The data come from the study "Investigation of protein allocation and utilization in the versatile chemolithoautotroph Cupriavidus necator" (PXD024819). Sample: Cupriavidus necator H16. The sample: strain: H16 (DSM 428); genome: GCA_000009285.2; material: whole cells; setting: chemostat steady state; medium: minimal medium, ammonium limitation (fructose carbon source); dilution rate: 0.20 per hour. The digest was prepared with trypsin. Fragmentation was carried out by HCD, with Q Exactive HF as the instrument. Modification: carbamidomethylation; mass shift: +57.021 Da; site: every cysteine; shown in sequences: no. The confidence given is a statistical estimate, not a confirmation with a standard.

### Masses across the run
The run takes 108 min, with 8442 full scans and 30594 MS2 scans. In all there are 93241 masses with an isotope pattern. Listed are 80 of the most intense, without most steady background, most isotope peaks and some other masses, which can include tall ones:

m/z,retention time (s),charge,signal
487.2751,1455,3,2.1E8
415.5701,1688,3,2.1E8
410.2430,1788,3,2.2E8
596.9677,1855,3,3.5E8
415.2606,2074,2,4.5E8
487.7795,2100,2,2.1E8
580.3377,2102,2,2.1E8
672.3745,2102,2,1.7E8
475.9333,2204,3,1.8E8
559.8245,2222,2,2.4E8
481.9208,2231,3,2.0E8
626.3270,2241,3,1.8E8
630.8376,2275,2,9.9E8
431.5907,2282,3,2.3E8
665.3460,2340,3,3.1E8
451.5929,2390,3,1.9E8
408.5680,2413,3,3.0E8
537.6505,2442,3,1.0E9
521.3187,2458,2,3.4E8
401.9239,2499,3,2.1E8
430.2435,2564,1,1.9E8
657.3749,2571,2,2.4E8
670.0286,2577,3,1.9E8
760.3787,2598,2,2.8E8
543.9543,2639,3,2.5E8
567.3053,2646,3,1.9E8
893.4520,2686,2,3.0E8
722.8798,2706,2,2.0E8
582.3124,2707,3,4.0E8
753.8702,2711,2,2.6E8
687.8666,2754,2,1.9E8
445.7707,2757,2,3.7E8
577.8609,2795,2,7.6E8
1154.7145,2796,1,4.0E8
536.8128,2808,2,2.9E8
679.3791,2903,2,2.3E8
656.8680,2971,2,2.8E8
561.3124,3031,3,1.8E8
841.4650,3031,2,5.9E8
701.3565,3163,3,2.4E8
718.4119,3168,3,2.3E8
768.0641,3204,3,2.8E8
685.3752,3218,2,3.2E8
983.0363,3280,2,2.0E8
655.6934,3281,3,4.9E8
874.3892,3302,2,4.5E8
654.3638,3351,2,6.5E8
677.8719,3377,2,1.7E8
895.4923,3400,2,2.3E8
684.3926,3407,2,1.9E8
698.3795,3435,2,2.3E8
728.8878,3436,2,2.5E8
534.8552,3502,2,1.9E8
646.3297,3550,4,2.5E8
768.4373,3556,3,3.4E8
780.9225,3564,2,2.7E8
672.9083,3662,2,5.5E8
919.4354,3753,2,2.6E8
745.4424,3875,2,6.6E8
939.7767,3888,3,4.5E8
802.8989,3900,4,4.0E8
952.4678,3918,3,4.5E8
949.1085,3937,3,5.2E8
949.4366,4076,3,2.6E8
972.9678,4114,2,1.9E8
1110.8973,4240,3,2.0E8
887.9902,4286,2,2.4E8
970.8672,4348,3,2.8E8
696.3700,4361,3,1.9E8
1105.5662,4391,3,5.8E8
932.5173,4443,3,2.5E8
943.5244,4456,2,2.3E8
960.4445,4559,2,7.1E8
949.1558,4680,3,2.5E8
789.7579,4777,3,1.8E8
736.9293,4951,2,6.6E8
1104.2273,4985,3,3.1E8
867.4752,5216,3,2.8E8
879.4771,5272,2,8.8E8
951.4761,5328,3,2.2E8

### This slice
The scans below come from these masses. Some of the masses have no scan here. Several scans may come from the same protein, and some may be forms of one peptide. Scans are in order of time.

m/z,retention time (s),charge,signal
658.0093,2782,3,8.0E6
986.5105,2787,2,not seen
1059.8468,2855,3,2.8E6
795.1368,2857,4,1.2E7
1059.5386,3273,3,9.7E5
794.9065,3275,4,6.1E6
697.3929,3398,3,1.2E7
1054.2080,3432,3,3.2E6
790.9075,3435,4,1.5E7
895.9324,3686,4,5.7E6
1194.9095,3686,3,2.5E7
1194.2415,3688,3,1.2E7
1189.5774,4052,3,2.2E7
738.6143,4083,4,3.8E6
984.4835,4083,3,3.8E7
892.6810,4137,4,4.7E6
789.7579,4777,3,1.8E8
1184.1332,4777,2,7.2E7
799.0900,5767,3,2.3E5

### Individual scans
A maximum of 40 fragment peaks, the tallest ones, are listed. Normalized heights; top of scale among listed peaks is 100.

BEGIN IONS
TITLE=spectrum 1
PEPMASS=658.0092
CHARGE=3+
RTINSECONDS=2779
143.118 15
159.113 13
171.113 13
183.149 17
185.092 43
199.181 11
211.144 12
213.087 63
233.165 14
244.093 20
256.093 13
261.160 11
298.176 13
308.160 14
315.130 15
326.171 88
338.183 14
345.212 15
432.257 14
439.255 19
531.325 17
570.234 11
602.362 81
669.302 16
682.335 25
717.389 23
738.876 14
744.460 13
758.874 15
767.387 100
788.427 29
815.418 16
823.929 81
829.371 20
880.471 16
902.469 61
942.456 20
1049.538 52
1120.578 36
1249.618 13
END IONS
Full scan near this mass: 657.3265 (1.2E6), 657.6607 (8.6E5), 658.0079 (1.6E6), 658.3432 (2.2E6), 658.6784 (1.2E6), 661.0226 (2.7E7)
Best candidate: DPILGLNEAFNADTRPTK
Conf.: 99%
From: Aminotransferase (tyrB1, Q0KCH9)
Assignments: 143.118 is internal LG-28 | 171.113 is internal LG | 183.149 is internal PI-28 | 185.092 is a2 | 211.144 is internal PI | 213.087 is b2 | 244.093 is internal NE | 298.176 is a3 | 308.160 is b3-18 | 315.130 is internal NEA | 326.171 is b3 | 345.212 is y3 | 439.255 is b4 | 602.362 is y5 | 682.335 is y12^2+ | 717.389 is y6 | 738.876 is y13^2+ | 758.874 is y14-17^2+ | 767.387 is y14^2+ | 788.427 is y7 | 815.418 is y15-17^2+ | 823.929 is y15^2+ | 880.471 is y16^2+ | 902.469 is y8 | 1049.538 is y9 | 1120.578 is y10 | 1249.618 is y11
Further peaks fit a co-eluting peptide: HSMDVVVDEENLAVSIGR, 3+, precursor 657.33. Ions: 432.257 is y4 | 531.325 is y5 | 570.234 is b5 | 669.302 is b6

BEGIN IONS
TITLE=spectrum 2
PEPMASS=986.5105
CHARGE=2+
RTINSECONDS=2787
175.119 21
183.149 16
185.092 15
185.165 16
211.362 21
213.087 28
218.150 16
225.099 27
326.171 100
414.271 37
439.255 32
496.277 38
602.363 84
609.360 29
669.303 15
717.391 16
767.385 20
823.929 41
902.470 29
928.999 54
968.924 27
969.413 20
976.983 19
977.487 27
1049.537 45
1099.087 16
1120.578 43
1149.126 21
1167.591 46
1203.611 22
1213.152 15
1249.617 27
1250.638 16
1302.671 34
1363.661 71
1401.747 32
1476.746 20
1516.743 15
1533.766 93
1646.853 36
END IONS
Same neutral mass as scan 1, in a different charge state and at about the same time. Shared peaks include that scan's y5, y6, y8, y9, y10, y11, y14^2+ and y15^2+.
Best candidate: DPILGLNEAFNADTRPTK
Conf.: 99%
From: Aminotransferase (tyrB1, Q0KCH9)
Assignments: 185.092 is a2 | 213.087 is b2 | 326.171 is b3 | 439.255 is b4 | 496.277 is b5 | 602.363 is y5 | 609.360 is b6 | 717.391 is y6 | 767.385 is y14^2+ | 823.929 is y15^2+ | 902.470 is y8 | 928.999 is y17^2+ | 1049.537 is y9 | 1120.578 is y10 | 1249.617 is y11 | 1363.661 is y12 | 1476.746 is y13 | 1516.743 is y14-17 | 1533.766 is y14 | 1646.853 is y15

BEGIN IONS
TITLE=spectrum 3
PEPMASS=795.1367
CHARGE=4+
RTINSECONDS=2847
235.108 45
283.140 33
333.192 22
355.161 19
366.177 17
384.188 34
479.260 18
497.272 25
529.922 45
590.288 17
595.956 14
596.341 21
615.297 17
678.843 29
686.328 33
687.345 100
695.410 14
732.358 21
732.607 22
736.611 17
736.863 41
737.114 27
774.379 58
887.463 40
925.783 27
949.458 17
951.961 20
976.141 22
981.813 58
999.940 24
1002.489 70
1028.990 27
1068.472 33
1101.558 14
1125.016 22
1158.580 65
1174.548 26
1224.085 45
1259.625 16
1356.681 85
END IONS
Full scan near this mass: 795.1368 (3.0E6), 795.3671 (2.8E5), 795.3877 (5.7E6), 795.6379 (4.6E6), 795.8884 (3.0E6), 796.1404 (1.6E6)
Best candidate: SFPANTIVVLHACCHNPTGVDLSPEQWK
Conf.: 99%
From: Aminotransferase (tyrB1, Q0KCH9)
Assignments: 235.108 is b2 | 283.140 is internal PAN | 333.192 is y2 | 355.161 is internal PEQ | 384.188 is internal PANT | 497.272 is internal PANTI | 590.288 is y4 | 596.341 is internal PANTIV | 678.843 is y12^2+ | 687.345 is y5 | 736.611 is y26^4+ | 736.863 is y26^4+ M+1 | 737.114 is y26^4+ M+2 | 774.379 is y6 | 887.463 is y7 | 925.783 is y24^3+ | 949.458 is y25^3+ | 981.813 is y26^3+ | 999.940 is y17^2+ | 1002.489 is y8 | 1068.472 is y18^2+ | 1101.558 is y9 | 1125.016 is y19^2+ | 1158.580 is y10 | 1174.548 is y20^2+ | 1224.085 is y21^2+ | 1259.625 is y11 | 1356.681 is y12

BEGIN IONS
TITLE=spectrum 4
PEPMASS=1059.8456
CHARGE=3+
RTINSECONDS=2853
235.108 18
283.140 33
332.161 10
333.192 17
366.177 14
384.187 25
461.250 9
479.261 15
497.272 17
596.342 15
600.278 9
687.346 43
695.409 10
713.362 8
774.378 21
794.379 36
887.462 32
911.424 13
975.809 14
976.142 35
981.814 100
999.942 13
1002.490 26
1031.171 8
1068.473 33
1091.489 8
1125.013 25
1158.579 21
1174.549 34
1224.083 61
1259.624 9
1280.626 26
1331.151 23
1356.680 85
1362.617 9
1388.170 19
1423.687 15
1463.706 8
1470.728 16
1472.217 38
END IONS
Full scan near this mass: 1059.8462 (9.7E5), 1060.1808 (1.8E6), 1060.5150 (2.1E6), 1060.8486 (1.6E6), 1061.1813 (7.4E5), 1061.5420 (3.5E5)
Same neutral mass as scan 3, at another charge and at about the same time. Shared peaks include that scan's y11, y12, y17^2+, y18^2+, y19^2+, y20^2+, y21^2+ and y26^3+.
Best candidate: SFPANTIVVLHACCHNPTGVDLSPEQWK
Conf.: 99%
From: Aminotransferase (tyrB1, Q0KCH9)
Assignments: 235.108 is b2 | 283.140 is internal PAN | 332.161 is b3 | 333.192 is y2 | 384.187 is internal PANT | 461.250 is y3 | 497.272 is internal PANTI | 596.342 is internal PANTIV | 600.278 is b6-18 | 687.346 is y5 | 713.362 is b7-18 | 774.378 is y6 | 887.462 is y7 | 911.424 is b16^2+ | 981.814 is y26^3+ | 999.942 is y17^2+ | 1002.490 is y8 | 1068.473 is y18^2+ | 1125.013 is y19^2+ | 1158.579 is y10 | 1174.549 is y20^2+ | 1224.083 is y21^2+ | 1259.624 is y11 | 1280.626 is y22^2+ | 1331.151 is y23^2+ | 1356.680 is y12 | 1388.170 is y24^2+ | 1423.687 is y25^2+ | 1463.706 is y26-17^2+ | 1470.728 is y13 | 1472.217 is y26^2+

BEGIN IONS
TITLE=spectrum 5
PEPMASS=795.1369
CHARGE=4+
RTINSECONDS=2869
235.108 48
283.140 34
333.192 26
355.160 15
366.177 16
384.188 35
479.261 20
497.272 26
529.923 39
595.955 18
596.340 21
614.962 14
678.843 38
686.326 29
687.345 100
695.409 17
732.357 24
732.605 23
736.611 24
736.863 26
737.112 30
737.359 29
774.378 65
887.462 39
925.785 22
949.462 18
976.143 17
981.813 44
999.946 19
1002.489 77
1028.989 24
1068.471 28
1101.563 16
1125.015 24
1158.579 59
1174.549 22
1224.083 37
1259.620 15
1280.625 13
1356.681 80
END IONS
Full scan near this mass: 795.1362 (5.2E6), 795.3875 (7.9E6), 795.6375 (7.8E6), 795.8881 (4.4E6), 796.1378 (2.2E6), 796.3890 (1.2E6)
Same precursor as scan 3 and at about the same time. The peaks in common include scan 3's y18^2+, y19^2+, y20^2+, y21^2+, y24^3+, y25^3+, y26^3+ and y26^4+.
Best candidate: SFPANTIVVLHACCHNPTGVDLSPEQWK
Conf.: 99%
From: Aminotransferase (tyrB1, Q0KCH9)
Assignments: 235.108 is b2 | 283.140 is internal PAN | 333.192 is y2 | 355.160 is internal PEQ | 384.188 is internal PANT | 497.272 is internal PANTI | 596.340 is internal PANTIV | 678.843 is y12^2+ | 687.345 is y5 | 736.611 is y26^4+ | 736.863 is y26^4+ M+1 | 737.112 is y26^4+ M+2 | 737.359 is y26^4+ M+3 | 774.378 is y6 | 887.462 is y7 | 925.785 is y24^3+ | 949.462 is y25^3+ | 981.813 is y26^3+ | 999.946 is y17^2+ | 1002.489 is y8 | 1068.471 is y18^2+ | 1101.563 is y9 | 1125.015 is y19^2+ | 1158.579 is y10 | 1174.549 is y20^2+ | 1224.083 is y21^2+ | 1259.620 is y11 | 1280.625 is y22^2+ | 1356.681 is y12

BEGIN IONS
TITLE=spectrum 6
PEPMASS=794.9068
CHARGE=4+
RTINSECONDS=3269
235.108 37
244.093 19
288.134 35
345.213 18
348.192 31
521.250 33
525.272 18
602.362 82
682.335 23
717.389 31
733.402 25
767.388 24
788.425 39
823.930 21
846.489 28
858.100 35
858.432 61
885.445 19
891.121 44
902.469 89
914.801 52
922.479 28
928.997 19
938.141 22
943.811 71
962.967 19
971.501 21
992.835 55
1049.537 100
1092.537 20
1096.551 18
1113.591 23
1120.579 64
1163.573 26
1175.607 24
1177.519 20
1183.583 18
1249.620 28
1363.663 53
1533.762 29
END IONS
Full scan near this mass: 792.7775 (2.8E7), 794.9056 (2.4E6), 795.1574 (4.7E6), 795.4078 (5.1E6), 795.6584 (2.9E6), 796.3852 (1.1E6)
Compared with scan 2, this peptide measures about 1204.59 Da heavier. The peaks in common include scan 2's y9, y10, y11, y12, y14, y14^2+, y15^2+ and y17^2+.
Best candidate: SLFSAVEM[Oxidation]APRDPILGLNEAFNADTRPTK
Conf.: 99%
From: Aminotransferase (tyrB1, Q0KCH9)
Assignments: 235.108 is internal FS | 244.093 is internal NE | 345.213 is y3 | 348.192 is b3 | 525.272 is y9^2+ | 602.362 is y5 | 682.335 is y12^2+ | 717.389 is y6 | 767.388 is y14^2+ | 788.425 is y7 | 823.930 is y15^2+ | 858.100 is y23^3+ | 858.432 is y23^3+ M+1 | 885.445 is y8-17 | 891.121 is y24^3+ | 902.469 is y8 | 914.801 is y25^3+ | 928.997 is y17^2+ | 943.811 is y26^3+ | 992.835 is y27^3+ | 1049.537 is y9 | 1120.579 is y10 | 1249.620 is y11 | 1363.663 is y12 | 1533.762 is y14

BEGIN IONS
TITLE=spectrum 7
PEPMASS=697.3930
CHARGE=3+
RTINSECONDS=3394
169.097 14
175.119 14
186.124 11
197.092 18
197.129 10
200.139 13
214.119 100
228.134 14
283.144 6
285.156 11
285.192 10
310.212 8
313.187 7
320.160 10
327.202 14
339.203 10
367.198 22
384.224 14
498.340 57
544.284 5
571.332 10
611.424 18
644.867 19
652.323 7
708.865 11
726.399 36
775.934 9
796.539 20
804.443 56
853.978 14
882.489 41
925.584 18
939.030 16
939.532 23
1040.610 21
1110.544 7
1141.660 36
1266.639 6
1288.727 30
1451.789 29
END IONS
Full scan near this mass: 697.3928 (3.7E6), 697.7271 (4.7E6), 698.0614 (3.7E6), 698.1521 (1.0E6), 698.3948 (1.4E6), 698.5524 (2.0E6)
Best candidate: VNLGVGVYFTDEGKIPLLR
Conf.: 99%
From: Aminotransferase (tyrB1, Q0KCH9)
Assignments: 175.119 is y1 | 186.124 is a2 | 197.092 is b2-17 | 200.139 is internal NL-28 | 214.119 is b2 | 228.134 is internal NL | 285.156 is internal NLG | 313.187 is internal GVGV | 320.160 is internal GVY | 327.202 is b3 | 367.198 is b4-17 | 384.224 is b4 | 498.340 is y4 | 571.332 is y10^2+ | 611.424 is y5 | 644.867 is y11^2+ | 726.399 is y12^2+ | 775.934 is y13^2+ | 796.539 is y7 | 804.443 is y14^2+ | 853.978 is y15^2+ | 882.489 is y16^2+ | 925.584 is y8 | 939.030 is y17^2+ | 939.532 is y17^2+ M+1 | 1040.610 is y9 | 1141.660 is y10 | 1288.727 is y11 | 1451.789 is y12

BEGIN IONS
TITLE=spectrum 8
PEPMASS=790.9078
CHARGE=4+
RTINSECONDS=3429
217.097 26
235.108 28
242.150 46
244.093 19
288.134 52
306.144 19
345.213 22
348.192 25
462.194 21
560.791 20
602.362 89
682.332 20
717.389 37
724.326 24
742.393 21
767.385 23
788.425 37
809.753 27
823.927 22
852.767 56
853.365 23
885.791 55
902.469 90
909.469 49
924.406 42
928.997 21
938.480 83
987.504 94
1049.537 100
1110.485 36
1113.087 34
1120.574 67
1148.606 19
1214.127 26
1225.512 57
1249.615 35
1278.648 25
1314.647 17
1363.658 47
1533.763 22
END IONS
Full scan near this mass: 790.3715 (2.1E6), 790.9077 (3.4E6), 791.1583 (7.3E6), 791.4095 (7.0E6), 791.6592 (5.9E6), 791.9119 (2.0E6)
Against scan 6, this peptide measures about 16.00 Da lighter. Recurring here: scan 6's y10, y11, y12, y12^2+, y14, y14^2+, y15^2+ and y17^2+. Shifted by that mass, divided by the ion's charge: scan 6's y23^3+ to 852.767, y24^3+ to 885.791, y25^3+ to 909.469, y26^3+ to 938.480, y27^3+ to 987.504.
Best candidate: SLFSAVEMAPRDPILGLNEAFNADTRPTK
Conf.: 99%
From: Aminotransferase (tyrB1, Q0KCH9)
Assignments: 217.097 is internal FS-18 | 235.108 is internal FS | 244.093 is internal NE | 288.134 is internal FSA-18 | 306.144 is internal FSA | 345.213 is y3 | 348.192 is b3 | 560.791 is y10^2+ | 602.362 is y5 | 682.332 is y12^2+ | 717.389 is y6 | 742.393 is y20^3+ | 767.385 is y14^2+ | 788.425 is y7 | 809.753 is y22^3+ | 823.927 is y15^2+ | 852.767 is y23^3+ | 885.791 is y24^3+ | 902.469 is y8 | 909.469 is y25^3+ | 928.997 is y17^2+ | 938.480 is y26^3+ | 987.504 is y27^3+ | 1049.537 is y9 | 1113.087 is y20^2+ | 1120.574 is y10 | 1148.606 is y21^2+ | 1214.127 is y22^2+ | 1249.615 is y11 | 1278.648 is y23^2+ | 1363.658 is y12 | 1533.763 is y14

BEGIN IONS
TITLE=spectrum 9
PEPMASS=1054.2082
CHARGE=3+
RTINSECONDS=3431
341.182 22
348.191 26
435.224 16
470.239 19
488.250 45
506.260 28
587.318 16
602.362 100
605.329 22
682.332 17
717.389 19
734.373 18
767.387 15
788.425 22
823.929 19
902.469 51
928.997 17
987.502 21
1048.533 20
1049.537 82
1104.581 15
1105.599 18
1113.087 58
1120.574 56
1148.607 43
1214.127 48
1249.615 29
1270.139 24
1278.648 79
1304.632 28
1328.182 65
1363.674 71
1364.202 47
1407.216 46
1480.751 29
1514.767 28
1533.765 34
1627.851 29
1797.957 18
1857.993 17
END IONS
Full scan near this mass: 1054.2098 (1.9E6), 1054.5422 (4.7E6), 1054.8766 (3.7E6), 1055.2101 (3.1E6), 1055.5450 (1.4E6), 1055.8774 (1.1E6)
The same neutral mass as scan 8, in a different charge state and at about the same time. Recurring here: scan 8's y14^2+, y15^2+, y17^2+, y20^2+, y21^2+, y22^2+, y23^2+ and y27^3+.
Best candidate: SLFSAVEMAPRDPILGLNEAFNADTRPTK
Conf.: 99%
From: Aminotransferase (tyrB1, Q0KCH9)
Assignments: 348.191 is b3 | 435.224 is b4 | 470.239 is internal DTRP | 488.250 is b5-18 | 506.260 is b5 | 587.318 is b6-18 | 602.362 is y5 | 605.329 is b6 | 682.332 is y12^2+ | 717.389 is y6 | 734.373 is b7 | 767.387 is y14^2+ | 788.425 is y7 | 823.929 is y15^2+ | 902.469 is y8 | 928.997 is y17^2+ | 987.502 is y27^3+ | 1048.533 is prec-17^3+ | 1049.537 is y9 | 1104.581 is y20-17^2+ | 1113.087 is y20^2+ | 1120.574 is y10 | 1148.607 is y21^2+ | 1214.127 is y22^2+ | 1249.615 is y11 | 1270.139 is y23-17^2+ | 1278.648 is y23^2+ | 1304.632 is b12 | 1328.182 is y24^2+ | 1407.216 is y26^2+ | 1480.751 is y27^2+ | 1514.767 is b14 | 1533.765 is y14 | 1627.851 is b15 | 1797.957 is b17

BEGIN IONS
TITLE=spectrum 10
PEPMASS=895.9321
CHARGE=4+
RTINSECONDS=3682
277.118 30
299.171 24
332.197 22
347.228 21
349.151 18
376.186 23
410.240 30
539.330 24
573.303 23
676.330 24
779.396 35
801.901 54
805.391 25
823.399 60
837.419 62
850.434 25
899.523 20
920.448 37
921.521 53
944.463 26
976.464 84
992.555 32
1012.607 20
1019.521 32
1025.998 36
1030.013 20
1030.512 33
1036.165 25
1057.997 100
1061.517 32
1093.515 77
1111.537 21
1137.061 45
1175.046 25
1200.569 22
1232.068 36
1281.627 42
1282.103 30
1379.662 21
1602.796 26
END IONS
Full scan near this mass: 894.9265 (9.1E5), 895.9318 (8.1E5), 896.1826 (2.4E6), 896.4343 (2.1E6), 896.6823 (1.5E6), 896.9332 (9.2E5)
Best candidate: ALFESAGFPVVNYAYYDAPSHGLNFAGM[Oxidation]VESLK
Conf.: 99%
From: Aminotransferase (tyrB1, Q0KCH9)
Assignments: 277.118 is internal FE | 332.197 is b3 | 347.228 is y3 | 349.151 is internal NYA | 410.240 is internal PVVN | 573.303 is internal PVVNY | 676.330 is b7 | 779.396 is y7 | 801.901 is y15^2+ | 805.391 is b8-18 | 823.399 is b8 | 837.419 is y16^2+ | 850.434 is y8 | 920.448 is b9 | 944.463 is y18-64^2+ | 976.464 is y18^2+ | 1019.521 is b10 | 1025.998 is y19-64^2+ | 1057.997 is y19^2+ | 1061.517 is y20-64^2+ | 1093.515 is y20^2+ | 1111.537 is y10 | 1175.046 is y21^2+ | 1232.068 is y22^2+ | 1379.662 is y25^2+ | 1602.796 is y15

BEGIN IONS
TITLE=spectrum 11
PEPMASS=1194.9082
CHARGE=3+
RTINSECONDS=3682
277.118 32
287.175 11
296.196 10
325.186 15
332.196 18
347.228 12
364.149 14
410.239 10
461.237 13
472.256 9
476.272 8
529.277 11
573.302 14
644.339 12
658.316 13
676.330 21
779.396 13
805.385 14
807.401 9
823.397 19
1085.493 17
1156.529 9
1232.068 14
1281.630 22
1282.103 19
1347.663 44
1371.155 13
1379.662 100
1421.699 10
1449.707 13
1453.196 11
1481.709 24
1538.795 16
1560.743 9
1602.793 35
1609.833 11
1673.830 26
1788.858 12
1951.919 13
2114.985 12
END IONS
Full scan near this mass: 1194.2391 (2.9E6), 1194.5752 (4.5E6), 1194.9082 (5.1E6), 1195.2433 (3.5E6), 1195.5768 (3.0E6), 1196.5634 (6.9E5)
Best candidate: ALFESAGFPVVNYAYYDAPSHGLNFAGM[Oxidation]VESLK as its M+2 isotope
Conf.: 90%
From: Aminotransferase (tyrB1, Q0KCH9)
Assignments: 277.118 is internal FE | 296.196 is internal PVV | 332.196 is b3 | 347.228 is y3 | 364.149 is internal FES | 410.239 is internal PVVN | 461.237 is b4 | 476.272 is y4 | 573.302 is internal PVVNY | 644.339 is internal PVVNYA | 658.316 is b7-18 | 676.330 is b7 | 779.396 is y7 | 805.385 is b8-18 | 823.397 is b8 | 1232.068 is y22^2+ | 1347.663 is y25-64^2+ | 1371.155 is y25-17^2+ | 1379.662 is y25^2+ | 1449.707 is b14-17 | 1453.196 is y26^2+ | 1481.709 is y27^2+ | 1538.795 is y15-64 | 1560.743 is y29^2+ | 1602.793 is y15 | 1609.833 is y16-64 | 1673.830 is y16 | 1788.858 is y17 | 1951.919 is y18 | 2114.985 is y19

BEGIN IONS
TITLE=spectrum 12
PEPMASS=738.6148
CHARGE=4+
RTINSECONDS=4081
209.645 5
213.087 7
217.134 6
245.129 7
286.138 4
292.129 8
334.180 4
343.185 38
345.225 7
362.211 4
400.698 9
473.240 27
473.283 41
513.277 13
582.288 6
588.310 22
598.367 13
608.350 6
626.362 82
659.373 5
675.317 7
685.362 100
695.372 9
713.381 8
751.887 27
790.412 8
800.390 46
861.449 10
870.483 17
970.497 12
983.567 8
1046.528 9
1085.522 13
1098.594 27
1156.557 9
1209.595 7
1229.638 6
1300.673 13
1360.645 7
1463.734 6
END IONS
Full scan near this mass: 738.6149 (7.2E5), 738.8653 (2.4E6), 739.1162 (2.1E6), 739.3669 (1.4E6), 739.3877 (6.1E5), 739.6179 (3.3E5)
Best candidate: ERNLIPFLDMAYQGFADGIDPDGAAVR
Conf.: 99%
From: Aminotransferase (tyrB1, Q0KCH9)
Assignments: 213.087 is internal DP | 217.134 is internal PF-28 | 245.129 is internal PF | 286.138 is internal DGI | 292.129 is internal YQ | 334.180 is y7-18^2+ | 343.185 is y7^2+ | 345.225 is y3 | 362.211 is b6^2+ | 400.698 is y8^2+ | 473.240 is internal PFLD | 473.283 is y5 | 513.277 is b4 | 588.310 is y6 | 598.367 is a5 | 608.350 is b5-18 | 626.362 is b5 | 675.317 is internal PFLDMA | 685.362 is y7 | 800.390 is y8 | 870.483 is b7 | 970.497 is y10 | 983.567 is b8 | 1085.522 is y11 | 1098.594 is b9 | 1156.557 is y12 | 1229.638 is b10 | 1300.673 is b11 | 1360.645 is y14 | 1463.734 is b12

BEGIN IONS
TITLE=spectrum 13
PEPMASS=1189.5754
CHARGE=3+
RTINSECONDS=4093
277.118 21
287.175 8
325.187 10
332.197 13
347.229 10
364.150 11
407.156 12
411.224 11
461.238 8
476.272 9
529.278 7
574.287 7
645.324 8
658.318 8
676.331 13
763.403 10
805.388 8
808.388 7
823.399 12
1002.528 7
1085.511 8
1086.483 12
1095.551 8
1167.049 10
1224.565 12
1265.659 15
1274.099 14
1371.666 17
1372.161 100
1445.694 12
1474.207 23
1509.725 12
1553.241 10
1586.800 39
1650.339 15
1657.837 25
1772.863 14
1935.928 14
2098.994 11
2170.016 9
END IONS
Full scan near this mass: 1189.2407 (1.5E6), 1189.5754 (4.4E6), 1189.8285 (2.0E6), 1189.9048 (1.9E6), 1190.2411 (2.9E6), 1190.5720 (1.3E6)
Best candidate: ALFESAGFPVVN[Deamidated]YAYYDAPSHGLNFAGMVESLK as its M+1 isotope
Conf.: 90%
From: Aminotransferase (tyrB1, Q0KCH9)
Assignments: 277.118 is internal FE | 332.197 is b3 | 347.229 is y3 | 364.150 is internal FES | 411.224 is internal PVVN[Deamidated] | 461.238 is b4 | 476.272 is y4 | 574.287 is internal PVVN[Deamidated]Y | 645.324 is internal PVVN[Deamidated]YA | 658.318 is b7-18 | 676.331 is b7 | 763.403 is y7 | 805.388 is b8-18 | 823.399 is b8 | 1085.511 is y20^2+ | 1095.551 is y10 | 1167.049 is y21^2+ | 1224.565 is y22^2+ | 1265.659 is y12 | 1274.099 is y23^2+ | 1372.161 is y25^2+ | 1445.694 is y26^2+ | 1474.207 is y27^2+ | 1509.725 is y28^2+ | 1553.241 is y29^2+ | 1586.800 is y15 | 1657.837 is y16 | 1772.863 is y17 | 1935.928 is y18 | 2098.994 is y19 | 2170.016 is y20

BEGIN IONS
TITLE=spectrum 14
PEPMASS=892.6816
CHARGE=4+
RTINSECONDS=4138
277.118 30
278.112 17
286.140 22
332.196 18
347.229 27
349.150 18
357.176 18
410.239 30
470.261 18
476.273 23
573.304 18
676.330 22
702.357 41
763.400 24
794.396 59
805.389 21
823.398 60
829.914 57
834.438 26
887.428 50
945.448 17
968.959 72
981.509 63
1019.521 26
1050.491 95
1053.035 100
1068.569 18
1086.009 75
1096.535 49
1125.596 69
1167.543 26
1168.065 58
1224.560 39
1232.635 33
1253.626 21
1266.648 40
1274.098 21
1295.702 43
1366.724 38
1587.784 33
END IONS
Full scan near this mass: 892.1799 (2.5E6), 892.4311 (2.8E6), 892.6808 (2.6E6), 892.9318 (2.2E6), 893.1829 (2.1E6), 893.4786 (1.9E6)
Best candidate: ALFESAGFPVVNYAYYDAPSHGLN[Deamidated]FAGMVESLK as its M+2 isotope
Conf.: 90%
From: Aminotransferase (tyrB1, Q0KCH9)
Assignments: 277.118 is internal FE | 278.112 is internal NY | 286.140 is internal GLN[Deamidated] | 332.196 is b3 | 347.229 is y3 | 349.150 is internal NYA | 410.239 is internal PVVN | 476.273 is y4 | 573.304 is internal PVVNY | 676.330 is b7 | 702.357 is y13^2+ | 763.400 is y7 | 794.396 is y15^2+ | 805.389 is b8-18 | 823.398 is b8 | 829.914 is y16^2+ | 834.438 is y8 | 887.428 is y17^2+ | 968.959 is y18^2+ | 981.509 is y9 | 1019.521 is b10 | 1050.491 is y19^2+ | 1086.009 is y20^2+ | 1096.535 is y10 | 1167.543 is y21^2+ | 1224.560 is y22^2+ | 1232.635 is b12 | 1266.648 is y12 | 1274.098 is y23^2+ | 1587.784 is y15

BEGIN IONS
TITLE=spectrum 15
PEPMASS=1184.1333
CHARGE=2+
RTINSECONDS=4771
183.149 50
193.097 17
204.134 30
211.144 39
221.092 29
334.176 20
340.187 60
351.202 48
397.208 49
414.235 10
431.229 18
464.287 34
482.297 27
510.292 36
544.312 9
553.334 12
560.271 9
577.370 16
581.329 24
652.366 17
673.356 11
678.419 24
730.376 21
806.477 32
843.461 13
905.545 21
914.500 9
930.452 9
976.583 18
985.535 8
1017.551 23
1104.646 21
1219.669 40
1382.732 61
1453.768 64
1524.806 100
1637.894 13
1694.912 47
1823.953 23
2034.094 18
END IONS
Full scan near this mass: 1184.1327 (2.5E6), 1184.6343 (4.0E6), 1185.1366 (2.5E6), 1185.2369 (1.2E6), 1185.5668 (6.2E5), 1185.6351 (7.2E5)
Best candidate: GYLPIEGIAAYDQAVQTLLFGK
Conf.: 99%
From: Aminotransferase (tyrB1, Q0KCH9)
Assignments: 183.149 is internal LP-28 | 193.097 is a2 | 204.134 is y2 | 211.144 is internal LP | 221.092 is b2 | 334.176 is b3 | 340.187 is internal PIE | 351.202 is y3 | 397.208 is internal PIEG | 431.229 is b4 | 464.287 is y4 | 510.292 is internal PIEGI | 544.312 is b5 | 577.370 is y5 | 581.329 is internal PIEGIA | 673.356 is b6 | 678.419 is y6 | 730.376 is b7 | 806.477 is y7 | 843.461 is b8 | 905.545 is y8 | 914.500 is b9 | 976.583 is y9 | 985.535 is b10 | 1017.551 is y19^2+ | 1104.646 is y10 | 1219.669 is y11 | 1382.732 is y12 | 1453.768 is y13 | 1524.806 is y14 | 1637.894 is y15 | 1694.912 is y16 | 1823.953 is y17 | 2034.094 is y19

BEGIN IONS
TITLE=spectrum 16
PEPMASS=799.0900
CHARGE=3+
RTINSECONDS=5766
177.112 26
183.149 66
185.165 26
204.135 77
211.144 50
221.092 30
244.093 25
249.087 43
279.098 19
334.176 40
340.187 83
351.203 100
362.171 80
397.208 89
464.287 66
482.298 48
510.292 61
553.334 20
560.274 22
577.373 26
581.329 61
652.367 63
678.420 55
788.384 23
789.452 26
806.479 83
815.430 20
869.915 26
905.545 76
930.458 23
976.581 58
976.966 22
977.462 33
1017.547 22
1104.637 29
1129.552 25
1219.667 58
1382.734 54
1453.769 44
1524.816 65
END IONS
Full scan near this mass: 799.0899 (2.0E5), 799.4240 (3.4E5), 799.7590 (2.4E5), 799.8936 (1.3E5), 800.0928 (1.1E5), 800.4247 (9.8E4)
Relative to scan 15, this peptide measures about 28.00 Da heavier. Shared peaks include that scan's y8, y9, y10, y11, y12, y13, y14 and y19^2+. Moved by the same mass: that scan's b2 to 249.087, b3 to 362.171.
Best candidate: [Formyl]-GYLPIEGIAAYDQAVQTLLFGK
Conf.: 70%
From: Aminotransferase (tyrB1, Q0KCH9), if the peptide is right
Assignments: 183.149 is internal LP-28 | 204.135 is y2 | 211.144 is internal LP | 221.092 is a2 | 244.093 is internal DQ | 249.087 is b2 | 279.098 is internal YD | 334.176 is a3 | 340.187 is internal PIE | 351.203 is y3 | 362.171 is b3 | 397.208 is internal PIEG | 464.287 is y4 | 510.292 is internal PIEGI | 577.373 is y5 | 581.329 is internal PIEGIA | 678.420 is y6 | 789.452 is y7-17 | 806.479 is y7 | 905.545 is y8 | 976.581 is y9 | 1017.547 is y19^2+ | 1104.637 is y10 | 1219.667 is y11 | 1382.734 is y12 | 1453.769 is y13 | 1524.816 is y14

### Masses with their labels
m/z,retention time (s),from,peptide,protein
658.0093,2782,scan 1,DPILGLNEAFNADTRPTK,tyrB1
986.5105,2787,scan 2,DPILGLNEAFNADTRPTK,tyrB1
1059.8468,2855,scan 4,SFPANTIVVLHACCHNPTGVDLSPEQWK,tyrB1
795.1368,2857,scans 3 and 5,SFPANTIVVLHACCHNPTGVDLSPEQWK,tyrB1
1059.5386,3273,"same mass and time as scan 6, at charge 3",SLFSAVEM[Oxidation]APRDPILGLNEAFNADTRPTK,tyrB1
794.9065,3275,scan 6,SLFSAVEM[Oxidation]APRDPILGLNEAFNADTRPTK,tyrB1
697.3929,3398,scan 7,VNLGVGVYFTDEGKIPLLR,tyrB1
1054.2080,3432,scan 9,SLFSAVEMAPRDPILGLNEAFNADTRPTK,tyrB1
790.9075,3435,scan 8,SLFSAVEMAPRDPILGLNEAFNADTRPTK,tyrB1
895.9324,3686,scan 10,ALFESAGFPVVNYAYYDAPSHGLNFAGM[Oxidation]VESLK,tyrB1
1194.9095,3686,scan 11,ALFESAGFPVVNYAYYDAPSHGLNFAGM[Oxidation]VESLK as its M+2 isotope,tyrB1
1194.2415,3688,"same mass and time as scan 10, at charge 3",ALFESAGFPVVNYAYYDAPSHGLNFAGM[Oxidation]VESLK,tyrB1
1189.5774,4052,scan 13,ALFESAGFPVVN[Deamidated]YAYYDAPSHGLNFAGMVESLK as its M+1 isotope,tyrB1
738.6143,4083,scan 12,ERNLIPFLDMAYQGFADGIDPDGAAVR,tyrB1
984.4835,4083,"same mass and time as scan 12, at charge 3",ERNLIPFLDMAYQGFADGIDPDGAAVR,tyrB1
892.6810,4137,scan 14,ALFESAGFPVVNYAYYDAPSHGLN[Deamidated]FAGMVESLK as its M+2 isotope,tyrB1
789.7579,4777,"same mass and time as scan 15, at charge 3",GYLPIEGIAAYDQAVQTLLFGK,tyrB1
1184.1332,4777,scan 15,GYLPIEGIAAYDQAVQTLLFGK,tyrB1
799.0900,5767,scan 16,[Formyl]-GYLPIEGIAAYDQAVQTLLFGK (uncertain),"tyrB1, if the peptide is right"

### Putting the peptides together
- Scans 1, 2, 3, 4, 5, 6, 7, 8, 9, 10, 11, 12, 13, 14 and 15: 7 peptides of Aminotransferase (tyrB1, Q0KCH9). These scans cover residues 2-49, 66-87, 137-197 and 205-231 of its 398 residues. Scan 16 may belong here too.